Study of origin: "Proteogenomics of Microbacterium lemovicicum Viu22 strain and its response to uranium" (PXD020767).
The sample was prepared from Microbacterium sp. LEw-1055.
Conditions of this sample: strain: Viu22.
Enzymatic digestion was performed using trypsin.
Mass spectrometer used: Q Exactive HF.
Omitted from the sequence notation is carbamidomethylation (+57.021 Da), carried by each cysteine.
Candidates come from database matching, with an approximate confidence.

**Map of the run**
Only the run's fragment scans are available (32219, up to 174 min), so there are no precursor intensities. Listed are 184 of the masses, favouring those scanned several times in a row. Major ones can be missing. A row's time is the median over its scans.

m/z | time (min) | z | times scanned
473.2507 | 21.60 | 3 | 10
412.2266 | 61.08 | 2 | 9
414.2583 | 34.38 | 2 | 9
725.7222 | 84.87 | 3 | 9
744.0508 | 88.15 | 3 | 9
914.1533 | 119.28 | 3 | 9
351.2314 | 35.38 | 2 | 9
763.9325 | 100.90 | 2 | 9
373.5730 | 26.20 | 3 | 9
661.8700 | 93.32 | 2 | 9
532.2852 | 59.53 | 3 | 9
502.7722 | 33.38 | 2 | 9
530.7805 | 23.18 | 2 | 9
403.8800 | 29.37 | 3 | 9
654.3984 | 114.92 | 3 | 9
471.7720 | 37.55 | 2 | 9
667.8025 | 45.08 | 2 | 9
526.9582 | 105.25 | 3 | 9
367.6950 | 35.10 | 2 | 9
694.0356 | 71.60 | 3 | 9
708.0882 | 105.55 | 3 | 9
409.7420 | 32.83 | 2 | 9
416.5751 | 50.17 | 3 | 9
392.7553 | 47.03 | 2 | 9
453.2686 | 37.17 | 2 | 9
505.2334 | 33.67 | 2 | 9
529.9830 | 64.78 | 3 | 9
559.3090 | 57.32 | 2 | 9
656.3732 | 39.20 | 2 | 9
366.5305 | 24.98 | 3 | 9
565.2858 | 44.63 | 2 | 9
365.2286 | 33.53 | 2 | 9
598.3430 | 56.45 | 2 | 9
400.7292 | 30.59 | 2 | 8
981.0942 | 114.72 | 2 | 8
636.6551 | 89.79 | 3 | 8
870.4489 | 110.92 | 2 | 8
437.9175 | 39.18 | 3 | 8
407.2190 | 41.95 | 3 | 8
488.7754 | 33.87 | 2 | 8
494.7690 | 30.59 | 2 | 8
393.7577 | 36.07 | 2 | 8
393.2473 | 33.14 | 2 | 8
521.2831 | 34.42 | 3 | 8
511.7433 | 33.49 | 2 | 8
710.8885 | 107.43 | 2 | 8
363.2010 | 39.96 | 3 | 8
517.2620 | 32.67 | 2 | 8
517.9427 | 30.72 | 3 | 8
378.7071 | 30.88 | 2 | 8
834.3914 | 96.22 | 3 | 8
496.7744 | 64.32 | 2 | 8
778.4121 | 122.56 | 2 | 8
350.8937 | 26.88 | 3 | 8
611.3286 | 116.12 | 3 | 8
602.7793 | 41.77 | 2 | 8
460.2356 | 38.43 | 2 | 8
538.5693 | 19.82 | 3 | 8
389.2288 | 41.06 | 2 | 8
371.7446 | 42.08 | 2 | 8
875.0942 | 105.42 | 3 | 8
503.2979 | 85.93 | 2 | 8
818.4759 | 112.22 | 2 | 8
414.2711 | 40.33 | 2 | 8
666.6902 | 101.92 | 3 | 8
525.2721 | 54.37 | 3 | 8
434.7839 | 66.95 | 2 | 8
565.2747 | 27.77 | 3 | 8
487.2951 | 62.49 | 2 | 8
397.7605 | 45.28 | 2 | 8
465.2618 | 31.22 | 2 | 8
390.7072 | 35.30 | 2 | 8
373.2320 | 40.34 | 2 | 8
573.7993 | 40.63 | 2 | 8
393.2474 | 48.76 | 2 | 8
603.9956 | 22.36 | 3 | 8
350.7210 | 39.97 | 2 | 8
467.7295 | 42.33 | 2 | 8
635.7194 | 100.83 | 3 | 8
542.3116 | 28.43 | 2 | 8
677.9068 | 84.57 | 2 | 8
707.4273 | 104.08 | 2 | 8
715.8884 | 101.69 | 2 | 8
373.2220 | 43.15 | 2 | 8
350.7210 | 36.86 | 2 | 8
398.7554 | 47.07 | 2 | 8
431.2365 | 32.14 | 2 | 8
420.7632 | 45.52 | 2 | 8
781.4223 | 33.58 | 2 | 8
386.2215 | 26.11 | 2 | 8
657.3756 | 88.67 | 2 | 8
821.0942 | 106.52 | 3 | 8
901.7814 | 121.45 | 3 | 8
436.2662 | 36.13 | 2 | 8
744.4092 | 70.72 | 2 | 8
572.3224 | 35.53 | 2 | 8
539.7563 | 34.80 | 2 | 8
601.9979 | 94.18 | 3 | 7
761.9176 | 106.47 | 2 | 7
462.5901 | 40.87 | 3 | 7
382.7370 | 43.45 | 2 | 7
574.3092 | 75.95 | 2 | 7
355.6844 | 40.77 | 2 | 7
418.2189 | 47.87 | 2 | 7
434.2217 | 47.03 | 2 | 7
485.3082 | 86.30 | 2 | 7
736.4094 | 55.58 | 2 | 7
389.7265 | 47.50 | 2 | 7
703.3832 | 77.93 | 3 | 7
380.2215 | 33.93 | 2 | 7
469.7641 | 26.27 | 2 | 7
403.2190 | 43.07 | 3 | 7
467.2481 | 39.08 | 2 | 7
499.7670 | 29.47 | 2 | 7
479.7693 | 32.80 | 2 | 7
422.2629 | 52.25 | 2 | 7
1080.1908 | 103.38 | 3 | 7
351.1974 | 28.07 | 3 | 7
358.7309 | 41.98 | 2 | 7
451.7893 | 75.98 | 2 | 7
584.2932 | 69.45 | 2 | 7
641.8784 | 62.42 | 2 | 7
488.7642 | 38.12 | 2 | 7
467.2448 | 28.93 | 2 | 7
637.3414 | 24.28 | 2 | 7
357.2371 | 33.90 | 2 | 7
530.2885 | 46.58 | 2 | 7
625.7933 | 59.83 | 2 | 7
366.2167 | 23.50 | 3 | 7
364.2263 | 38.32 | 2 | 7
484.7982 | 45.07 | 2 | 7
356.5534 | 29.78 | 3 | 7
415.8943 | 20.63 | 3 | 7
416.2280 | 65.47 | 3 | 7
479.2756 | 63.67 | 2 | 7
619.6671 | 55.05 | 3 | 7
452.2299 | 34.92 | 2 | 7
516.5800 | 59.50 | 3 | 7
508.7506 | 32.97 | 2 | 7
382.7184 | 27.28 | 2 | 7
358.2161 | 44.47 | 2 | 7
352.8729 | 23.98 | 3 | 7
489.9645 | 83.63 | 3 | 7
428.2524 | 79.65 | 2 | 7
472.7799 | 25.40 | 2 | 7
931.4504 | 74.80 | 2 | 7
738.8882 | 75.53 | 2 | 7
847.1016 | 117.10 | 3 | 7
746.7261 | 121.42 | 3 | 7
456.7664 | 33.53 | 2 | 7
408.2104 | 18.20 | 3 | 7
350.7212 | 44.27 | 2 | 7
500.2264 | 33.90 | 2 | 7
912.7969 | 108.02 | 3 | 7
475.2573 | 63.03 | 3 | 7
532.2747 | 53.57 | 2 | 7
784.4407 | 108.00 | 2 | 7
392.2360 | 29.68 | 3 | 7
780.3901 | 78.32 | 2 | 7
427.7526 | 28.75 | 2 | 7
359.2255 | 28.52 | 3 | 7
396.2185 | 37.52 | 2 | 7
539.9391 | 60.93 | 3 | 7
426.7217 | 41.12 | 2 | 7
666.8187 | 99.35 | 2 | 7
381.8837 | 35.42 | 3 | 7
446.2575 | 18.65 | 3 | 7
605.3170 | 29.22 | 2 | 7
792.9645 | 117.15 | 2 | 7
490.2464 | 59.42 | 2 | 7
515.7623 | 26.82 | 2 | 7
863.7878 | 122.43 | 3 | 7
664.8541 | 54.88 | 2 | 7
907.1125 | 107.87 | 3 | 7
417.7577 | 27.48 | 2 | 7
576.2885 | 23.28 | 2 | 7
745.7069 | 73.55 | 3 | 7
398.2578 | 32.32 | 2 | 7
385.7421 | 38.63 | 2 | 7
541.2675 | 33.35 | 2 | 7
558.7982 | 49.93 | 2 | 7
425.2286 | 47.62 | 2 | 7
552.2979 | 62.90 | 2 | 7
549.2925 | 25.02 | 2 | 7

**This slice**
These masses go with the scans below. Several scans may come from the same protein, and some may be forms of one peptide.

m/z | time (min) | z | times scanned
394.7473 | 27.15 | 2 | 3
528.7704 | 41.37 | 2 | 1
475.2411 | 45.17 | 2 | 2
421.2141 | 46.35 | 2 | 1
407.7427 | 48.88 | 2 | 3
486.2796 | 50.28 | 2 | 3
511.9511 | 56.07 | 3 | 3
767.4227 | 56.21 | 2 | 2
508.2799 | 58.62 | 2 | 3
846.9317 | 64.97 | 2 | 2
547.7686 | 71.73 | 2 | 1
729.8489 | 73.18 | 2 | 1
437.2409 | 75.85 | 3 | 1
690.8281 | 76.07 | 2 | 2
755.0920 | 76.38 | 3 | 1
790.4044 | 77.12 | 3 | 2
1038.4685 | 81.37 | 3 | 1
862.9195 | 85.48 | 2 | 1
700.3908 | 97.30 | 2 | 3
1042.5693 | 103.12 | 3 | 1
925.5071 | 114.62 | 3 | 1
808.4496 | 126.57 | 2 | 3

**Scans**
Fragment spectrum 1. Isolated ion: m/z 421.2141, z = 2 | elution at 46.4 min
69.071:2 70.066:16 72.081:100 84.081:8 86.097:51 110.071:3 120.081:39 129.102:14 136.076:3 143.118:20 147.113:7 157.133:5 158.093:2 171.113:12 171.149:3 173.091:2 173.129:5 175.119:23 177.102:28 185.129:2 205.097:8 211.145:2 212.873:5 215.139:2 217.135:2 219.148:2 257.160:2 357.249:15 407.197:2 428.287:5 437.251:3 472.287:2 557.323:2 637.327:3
Peptide matches:
1) GFAEYVR, 0.70
2) something unlisted, 0.30
Peak annotations: immonium V at 72.081 | immonium F at 120.081 | a2 at 177.102 | y1 at 175.119 | b2 at 205.097 | y5 at 637.327 | immonium Y at 136.076 | y3 at 437.251 | y1-NH3 at 158.093 | y2-NH3 at 257.160

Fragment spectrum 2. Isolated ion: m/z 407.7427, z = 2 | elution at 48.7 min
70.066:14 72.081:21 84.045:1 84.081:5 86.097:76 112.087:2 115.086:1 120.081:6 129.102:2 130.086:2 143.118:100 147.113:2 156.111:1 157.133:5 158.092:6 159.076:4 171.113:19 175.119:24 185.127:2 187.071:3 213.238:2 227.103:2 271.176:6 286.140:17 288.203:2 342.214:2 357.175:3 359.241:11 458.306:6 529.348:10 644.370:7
Peptide matches:
1) GLDAVALR, 0.99
Peak annotations: a2 at 143.118 | immonium L/I at 86.097 | y1 at 175.119 | immonium V at 72.081 | b2 at 171.113 | b3 at 286.140 | y3 at 359.241 | y5 at 529.348 | y6 at 644.370 | y4 at 458.306 | y1-NH3 at 158.092 | y2-NH3 at 271.176 | AL-CO internal at 157.133 | DA-CO internal at 159.076 | DA internal at 187.071 | b4 at 357.175 | AL internal at 185.127 | immonium R-NH3 at 112.087 | y2 at 288.203 | y3-NH3 at 342.214

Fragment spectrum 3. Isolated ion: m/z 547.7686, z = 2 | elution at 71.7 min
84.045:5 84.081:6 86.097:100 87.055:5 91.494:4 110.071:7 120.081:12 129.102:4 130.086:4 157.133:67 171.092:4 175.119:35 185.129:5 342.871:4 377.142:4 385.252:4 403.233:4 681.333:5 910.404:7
Peptide matches:
1) AINDFMLDR, 0.98
Peak annotations: immonium L/I at 86.097 | a2 at 157.133 | y1 at 175.119 | immonium F at 120.081 | y7 at 910.404 | y5 at 681.333 | immonium N at 87.055 | b2 at 185.129 | y3 at 403.233 | NDF internal at 377.142

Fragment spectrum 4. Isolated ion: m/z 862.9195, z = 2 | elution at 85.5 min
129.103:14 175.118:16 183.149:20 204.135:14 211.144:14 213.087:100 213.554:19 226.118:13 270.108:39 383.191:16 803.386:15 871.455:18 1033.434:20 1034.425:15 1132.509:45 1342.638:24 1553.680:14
Peptide matches:
1) LGPDPLVDDLAEGEER, 0.90
Peak annotations: y10 at 1132.509 | GPD internal at 270.108 | y12 at 1342.638 | y9 at 1033.434 | y1 at 175.118 | b4 at 383.191 | y7 at 803.386

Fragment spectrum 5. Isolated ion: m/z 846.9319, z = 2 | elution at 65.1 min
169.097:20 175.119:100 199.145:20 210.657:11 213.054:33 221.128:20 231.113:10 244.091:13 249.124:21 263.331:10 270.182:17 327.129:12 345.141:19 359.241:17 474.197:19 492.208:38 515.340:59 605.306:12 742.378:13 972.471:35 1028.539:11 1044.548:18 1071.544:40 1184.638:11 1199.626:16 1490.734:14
Peptide matches:
1) AGDTFIVTEEDRLAR, 0.90
Peak annotations: y1 at 175.119 | y4 at 515.340 | y9-NH3 at 1071.544 | b5 at 492.208 | y8-NH3 at 972.471 | TF internal at 249.124 | TF-CO internal at 221.128 | b4 at 345.141 | b5-H2O at 474.197 | y3 at 359.241 | y6-NH3 at 742.378 | b3 at 244.091 | b4-H2O at 327.129 | y10-NH3 at 1184.638 | TF-H2O internal at 231.113

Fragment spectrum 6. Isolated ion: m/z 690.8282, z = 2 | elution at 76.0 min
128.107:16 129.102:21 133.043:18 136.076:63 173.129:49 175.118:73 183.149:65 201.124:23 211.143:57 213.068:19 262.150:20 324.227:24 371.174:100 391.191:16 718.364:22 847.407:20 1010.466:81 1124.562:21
Peptide matches:
1) CPLYELVDESR, 0.99
Peak annotations: b3 at 371.174 | y8 at 1010.466 | y1 at 175.118 | PL-CO internal at 183.149 | immonium Y at 136.076 | PL internal at 211.143 | y6 at 718.364 | y7 at 847.407 | y2 at 262.150 | a1 at 133.043 | y3 at 391.191

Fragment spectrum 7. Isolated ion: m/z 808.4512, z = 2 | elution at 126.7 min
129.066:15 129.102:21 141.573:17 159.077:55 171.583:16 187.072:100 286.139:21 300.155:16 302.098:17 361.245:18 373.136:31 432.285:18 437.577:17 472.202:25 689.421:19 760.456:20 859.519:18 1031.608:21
Peptide matches:
1) DAVDAITAVASAVALTK, 0.99
Peak annotations: b2 at 187.072 | a2 at 159.077 | b5 at 472.202 | y11 at 1031.608 | b3 at 286.139 | y1-H2O at 129.102 | y8 at 760.456 | y7 at 689.421 | y3 at 361.245 | y4 at 432.285 | y9 at 859.519 | DAI internal at 300.155

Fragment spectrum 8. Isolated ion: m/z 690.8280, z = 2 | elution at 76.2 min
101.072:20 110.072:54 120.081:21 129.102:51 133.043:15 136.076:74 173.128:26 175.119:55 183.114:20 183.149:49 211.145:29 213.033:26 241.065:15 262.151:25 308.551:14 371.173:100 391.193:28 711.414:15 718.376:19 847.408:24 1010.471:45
The same precursor as scan 6 and at about the same time. Recurring here: scan 6's b3, y1, y2, y3, y6, y7 and y8.
Peptide matches:
1) CPLYELVDESR, 0.99
Peak annotations: b3 at 371.173 | immonium Y at 136.076 | y1 at 175.119 | PL-CO internal at 183.149 | y8 at 1010.471 | PL internal at 211.145 | y3 at 391.193 | y2 at 262.151 | y7 at 847.408 | y6 at 718.376 | a1 at 133.043

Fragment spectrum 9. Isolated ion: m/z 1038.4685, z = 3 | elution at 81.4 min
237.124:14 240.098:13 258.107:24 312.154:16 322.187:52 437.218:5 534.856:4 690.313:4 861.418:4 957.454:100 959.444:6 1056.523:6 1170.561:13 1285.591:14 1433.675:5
Peptide matches:
1) SSTYGQDGPVPVDSAGYFDNVPGGTAHDFR, 0.60
2) something unlisted, 0.40
Peak annotations: y9 at 957.454 | y2 at 322.187 | b3-H2O at 258.107 | PVD internal at 312.154 | y12 at 1285.591 | y11 at 1170.561 | y10 at 1056.523 | y3 at 437.218

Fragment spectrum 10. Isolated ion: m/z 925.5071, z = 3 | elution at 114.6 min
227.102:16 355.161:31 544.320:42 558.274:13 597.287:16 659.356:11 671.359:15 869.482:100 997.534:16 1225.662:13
Peptide matches:
1) LLTDVELPVTPEQLEVQPIDAQAVR isolated at M+1, 0.90
Peak annotations: y8 at 869.482 | y5 at 544.320 | PEQ internal at 355.161 | PEQLE internal at 597.287 | PE internal at 227.102 | y9 at 997.534 | b6 at 671.359 | y11 at 1225.662 | y6 at 659.356

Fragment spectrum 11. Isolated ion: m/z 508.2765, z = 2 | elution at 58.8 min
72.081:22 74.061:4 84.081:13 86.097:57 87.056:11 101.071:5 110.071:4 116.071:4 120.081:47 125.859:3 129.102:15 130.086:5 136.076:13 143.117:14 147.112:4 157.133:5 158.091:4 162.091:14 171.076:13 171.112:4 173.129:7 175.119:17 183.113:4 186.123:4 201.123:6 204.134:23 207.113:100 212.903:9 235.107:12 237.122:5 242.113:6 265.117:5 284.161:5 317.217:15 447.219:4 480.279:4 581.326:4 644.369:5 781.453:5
Peptide matches:
1) SFTVTYIGK, 0.99
Peak annotations: a2 at 207.113 | immonium L/I at 86.097 | immonium F at 120.081 | y2 at 204.134 | immonium V at 72.081 | y3 at 317.217 | y1-H2O at 129.102 | IG-CO internal at 143.117 | immonium Y at 136.076 | immonium K-NH3 at 84.081 | b2 at 235.107 | TV-CO internal at 173.129 | TV internal at 201.123 | y7 at 781.453 | TY internal at 265.117 | TY-CO internal at 237.122 | y1-NH3 at 130.086 | y1 at 147.112 | y2-H2O at 186.123 | IG internal at 171.112 | y4 at 480.279 | y5 at 581.326 | TV-H2O internal at 183.113 | immonium T at 74.061

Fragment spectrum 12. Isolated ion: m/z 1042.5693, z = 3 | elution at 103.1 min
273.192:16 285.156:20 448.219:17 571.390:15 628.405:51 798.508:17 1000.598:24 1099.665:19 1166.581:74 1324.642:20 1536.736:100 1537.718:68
Peptide matches:
1) AVNSAEEPGKVVDEISTADIVTTAVGPTILK isolated at M+1, 0.60
2) something unlisted, 0.40
Peak annotations: y6 at 628.405 | y10 at 1000.598 | b3 at 285.156 | y11 at 1099.665 | y8 at 798.508 | y5 at 571.390

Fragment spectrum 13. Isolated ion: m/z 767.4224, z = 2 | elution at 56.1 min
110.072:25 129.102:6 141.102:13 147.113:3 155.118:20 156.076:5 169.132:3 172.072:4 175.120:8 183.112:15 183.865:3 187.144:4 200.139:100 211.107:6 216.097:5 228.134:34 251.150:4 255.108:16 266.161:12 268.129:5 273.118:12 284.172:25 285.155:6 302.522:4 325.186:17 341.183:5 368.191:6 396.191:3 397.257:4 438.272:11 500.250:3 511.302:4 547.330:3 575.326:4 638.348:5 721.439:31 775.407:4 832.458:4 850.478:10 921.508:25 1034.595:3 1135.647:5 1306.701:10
Peptide matches:
1) NIGNTIAEPLNIHK, 0.99
Peak annotations: a2 at 200.139 | b2 at 228.134 | y6 at 721.439 | immonium H at 110.072 | y2 at 284.172 | y8 at 921.508 | PLN internal at 325.186 | GNT-H2O internal at 255.108 | GNT internal at 273.118 | y2-H2O at 266.161 | PLNI internal at 438.272 | y7 at 850.478 | y12 at 1306.701 | b3 at 285.155 | y1-H2O at 129.102 | b2-NH3 at 211.107 | b3-NH3 at 268.129 | NT internal at 216.097 | y10 at 1135.647 | y4 at 511.302 | GN internal at 172.072 | IH internal at 251.150 | y3 at 397.257 | y7-H2O at 832.458 | y1 at 147.113 | b5 at 500.250 | y9 at 1034.595

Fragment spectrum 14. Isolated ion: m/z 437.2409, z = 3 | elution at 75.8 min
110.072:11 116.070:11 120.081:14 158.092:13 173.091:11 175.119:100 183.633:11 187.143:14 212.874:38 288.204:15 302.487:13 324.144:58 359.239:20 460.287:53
Peptide matches:
1) WHPDLSITALR isolated at M+1, 0.99
Peak annotations: y1 at 175.119 | b2 at 324.144 | y4 at 460.287 | y3 at 359.239 | y2 at 288.204 | y1-NH3 at 158.092 | TA internal at 173.091 | immonium H at 110.072

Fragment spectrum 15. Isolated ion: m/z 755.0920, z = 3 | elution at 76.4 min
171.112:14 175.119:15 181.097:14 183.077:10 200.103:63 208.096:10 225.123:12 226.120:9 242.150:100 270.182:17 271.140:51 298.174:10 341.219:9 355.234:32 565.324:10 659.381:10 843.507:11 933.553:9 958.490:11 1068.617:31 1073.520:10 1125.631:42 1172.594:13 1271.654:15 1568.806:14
Peptide matches:
1) LQLVGIAPTVVVDAAHNPHGVR, 0.90
Peak annotations: b2 at 242.150 | b3 at 355.234 | LVG internal at 270.182 | y1 at 175.119 | y12 at 1271.654 | GI internal at 171.112 | y15 at 1568.806 | y11 at 1172.594 | b2-NH3 at 225.123 | y9 at 958.490 | PTV internal at 298.174 | y5 at 565.324 | y10 at 1073.520 | QLV internal at 341.219 | y4-NH3 2+ at 226.120

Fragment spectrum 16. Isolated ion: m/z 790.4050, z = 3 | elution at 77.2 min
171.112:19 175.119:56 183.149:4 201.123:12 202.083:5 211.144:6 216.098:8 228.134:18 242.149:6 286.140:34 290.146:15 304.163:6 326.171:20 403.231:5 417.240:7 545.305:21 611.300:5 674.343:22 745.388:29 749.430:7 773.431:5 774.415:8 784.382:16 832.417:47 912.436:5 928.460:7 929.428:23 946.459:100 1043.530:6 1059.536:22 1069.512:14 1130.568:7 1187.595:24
Peptide matches:
1) LGDPLDKNTDIGAINSAEQLER, 0.99
Peak annotations: y8 at 946.459 | y1 at 175.119 | y7 at 832.417 | b3 at 286.140 | y6 at 745.388 | y11 at 1187.595 | y8-NH3 at 929.428 | y9 at 1059.536 | y5 at 674.343 | y4 at 545.305 | DPL internal at 326.171 | b2 at 171.112 | IN internal at 228.134 | b10 at 1069.512 | NT internal at 216.098 | y3 at 417.240 | y10 at 1130.568 | y8-H2O at 928.460 | y2 at 304.163 | QL internal at 242.149 | PL internal at 211.144 | NS internal at 202.083 | b6 at 611.300 | PL-CO internal at 183.149

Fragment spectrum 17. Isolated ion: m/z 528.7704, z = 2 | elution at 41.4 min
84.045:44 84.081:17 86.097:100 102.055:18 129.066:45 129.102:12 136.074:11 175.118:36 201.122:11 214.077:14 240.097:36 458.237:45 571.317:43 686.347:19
Peptide matches:
1) EQIDIGPER, 0.99
Peak annotations: immonium L/I at 86.097 | y4 at 458.237 | immonium E-H2O at 84.045 | y5 at 571.317 | b2-H2O at 240.097 | y1 at 175.118 | y6 at 686.347 | a1 at 102.055

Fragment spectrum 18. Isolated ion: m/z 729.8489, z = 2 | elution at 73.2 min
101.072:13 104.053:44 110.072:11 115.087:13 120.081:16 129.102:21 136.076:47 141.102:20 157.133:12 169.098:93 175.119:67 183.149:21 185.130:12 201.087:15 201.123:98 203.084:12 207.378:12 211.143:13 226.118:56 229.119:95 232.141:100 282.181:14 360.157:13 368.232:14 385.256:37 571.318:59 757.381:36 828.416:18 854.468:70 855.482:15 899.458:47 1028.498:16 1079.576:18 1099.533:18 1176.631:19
Peptide matches:
1) DLMAEAAADGEPIR, 0.99
Peak annotations: a2 at 201.123 | b2 at 229.119 | y1 at 175.119 | y5 at 571.318 | y9 at 899.458 | immonium M at 104.053 | y3 at 385.256 | y7 at 757.381 | PI-CO internal at 183.149 | y8 at 828.416 | y11 at 1099.533 | y10 at 1028.498 | AE internal at 201.087 | y3-NH3 at 368.232 | PI internal at 211.143 | b3 at 360.157 | MA internal at 203.084
Looks chimeric with: PALPPQPLSPLDGR, 2+, precursor 729.41. Ions: b2 at 169.098 | y2 at 232.141 | b3 at 282.181 | y8 at 854.468 | y10 at 1079.576 | y11 at 1176.631

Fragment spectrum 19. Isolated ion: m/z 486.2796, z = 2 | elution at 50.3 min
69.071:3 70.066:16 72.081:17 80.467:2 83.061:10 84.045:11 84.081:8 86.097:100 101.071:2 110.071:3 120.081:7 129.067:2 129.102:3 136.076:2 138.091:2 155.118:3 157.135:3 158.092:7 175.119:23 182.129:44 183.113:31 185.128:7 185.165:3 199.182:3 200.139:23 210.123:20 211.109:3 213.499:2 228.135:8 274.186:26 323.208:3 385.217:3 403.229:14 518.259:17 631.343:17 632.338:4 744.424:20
Peptide matches:
1) QVILDEVR, 0.99
Peak annotations: immonium L/I at 86.097 | y2 at 274.186 | a2 at 200.139 | y1 at 175.119 | b2-H2O at 210.123 | y6 at 744.424 | y5 at 631.343 | y4 at 518.259 | immonium V at 72.081 | y3 at 403.229 | immonium E-H2O at 84.045 | b2 at 228.135 | y1-NH3 at 158.092 | b3-H2O at 323.208 | b2-NH3 at 211.109 | y3-H2O at 385.217 | a1 at 101.071

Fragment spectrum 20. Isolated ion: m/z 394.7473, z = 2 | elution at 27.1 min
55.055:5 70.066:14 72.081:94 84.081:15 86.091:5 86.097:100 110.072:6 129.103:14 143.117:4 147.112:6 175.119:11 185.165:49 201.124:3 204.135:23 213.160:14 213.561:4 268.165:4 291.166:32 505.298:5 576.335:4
Peptide matches:
1) VLATISGK, 0.99
Peak annotations: immonium L/I at 86.097 | immonium V at 72.081 | a2 at 185.165 | y3 at 291.166 | y2 at 204.135 | immonium K-NH3 at 84.081 | b2 at 213.160 | y1-H2O at 129.103 | y1 at 147.112 | y5 at 505.298 | y6 at 576.335 | IS internal at 201.124

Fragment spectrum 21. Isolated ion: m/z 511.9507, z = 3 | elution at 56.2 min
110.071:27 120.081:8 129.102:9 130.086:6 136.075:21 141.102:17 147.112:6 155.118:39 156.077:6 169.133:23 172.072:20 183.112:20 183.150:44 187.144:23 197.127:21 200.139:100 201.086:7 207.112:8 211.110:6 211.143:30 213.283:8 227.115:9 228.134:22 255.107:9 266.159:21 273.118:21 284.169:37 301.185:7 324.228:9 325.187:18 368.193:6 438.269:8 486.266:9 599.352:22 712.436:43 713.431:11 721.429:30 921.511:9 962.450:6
The same neutral mass as scan 13, at another charge and at about the same time. The peaks in common include scan 13's b2, y1, y2, y6 and y8.
Peptide matches:
1) NIGNTIAEPLNIHK, 0.90
Peak annotations: a2 at 200.139 | y2 at 284.169 | y6 at 721.429 | immonium H at 110.071 | b2 at 228.134 | y2-H2O at 266.159 | GNT internal at 273.118 | PLN internal at 325.187 | y1-H2O at 129.102 | GNT-H2O internal at 255.107 | y8 at 921.511 | PLNI internal at 438.269 | y1-NH3 at 130.086 | b2-NH3 at 211.110 | y1 at 147.112

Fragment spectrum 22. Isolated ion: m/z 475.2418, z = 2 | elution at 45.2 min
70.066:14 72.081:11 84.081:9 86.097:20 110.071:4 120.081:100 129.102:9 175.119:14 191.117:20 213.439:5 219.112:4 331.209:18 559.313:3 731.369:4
Peptide matches:
1) FAGDLDGVR, 0.99
Peak annotations: immonium F at 120.081 | immonium L/I at 86.097 | a2 at 191.117 | y3 at 331.209 | y1 at 175.119 | immonium V at 72.081 | y7 at 731.369 | b2 at 219.112 | y5 at 559.313

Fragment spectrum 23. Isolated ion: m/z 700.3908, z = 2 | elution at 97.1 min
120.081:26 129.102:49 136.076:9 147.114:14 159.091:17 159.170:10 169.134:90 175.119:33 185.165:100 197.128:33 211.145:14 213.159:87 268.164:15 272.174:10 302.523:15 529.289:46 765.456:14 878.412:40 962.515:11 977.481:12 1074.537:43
Peptide matches:
1) IVLPVAYDAWPR, 0.99
Peak annotations: a2 at 185.165 | PV-CO internal at 169.134 | b2 at 213.159 | y4 at 529.289 | y9 at 1074.537 | y7 at 878.412 | PV internal at 197.128 | y1 at 175.119 | immonium W at 159.091 | PVA internal at 268.164 | LP internal at 211.145 | y8 at 977.481 | y2 at 272.174 | immonium Y at 136.076

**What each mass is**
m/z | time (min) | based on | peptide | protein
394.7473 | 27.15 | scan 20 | VLATISGK | infA
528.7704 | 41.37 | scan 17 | EQIDIGPER | Putative iron/ascorbate dependent oxidoreductase (A0A4Y3QI35)
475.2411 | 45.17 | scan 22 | FAGDLDGVR | -
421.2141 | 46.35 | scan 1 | GFAEYVR (uncertain) | -
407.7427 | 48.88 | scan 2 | GLDAVALR | -
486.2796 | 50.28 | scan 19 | QVILDEVR | -
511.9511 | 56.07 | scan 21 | NIGNTIAEPLNIHK | -
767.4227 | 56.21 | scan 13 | NIGNTIAEPLNIHK | -
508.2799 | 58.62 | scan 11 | SFTVTYIGK | -
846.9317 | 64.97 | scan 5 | AGDTFIVTEEDRLAR | -
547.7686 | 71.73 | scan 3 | AINDFMLDR | -
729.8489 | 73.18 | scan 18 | DLMAEAAADGEPIR | -
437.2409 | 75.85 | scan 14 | WHPDLSITALR isolated at M+1 | -
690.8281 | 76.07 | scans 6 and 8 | CPLYELVDESR | -
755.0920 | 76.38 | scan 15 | LQLVGIAPTVVVDAAHNPHGVR | -
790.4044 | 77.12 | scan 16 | LGDPLDKNTDIGAINSAEQLER | -
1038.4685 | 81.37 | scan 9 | SSTYGQDGPVPVDSAGYFDNVPGGTAHDFR (uncertain) | -
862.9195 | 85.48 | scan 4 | LGPDPLVDDLAEGEER | -
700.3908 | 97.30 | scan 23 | IVLPVAYDAWPR | -
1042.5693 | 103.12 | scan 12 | AVNSAEEPGKVVDEISTADIVTTAVGPTILK isolated at M+1 (uncertain) | -
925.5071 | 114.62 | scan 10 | LLTDVELPVTPEQLEVQPIDAQAVR isolated at M+1 | -
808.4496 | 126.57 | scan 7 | DAVDAITAVASAVALTK | -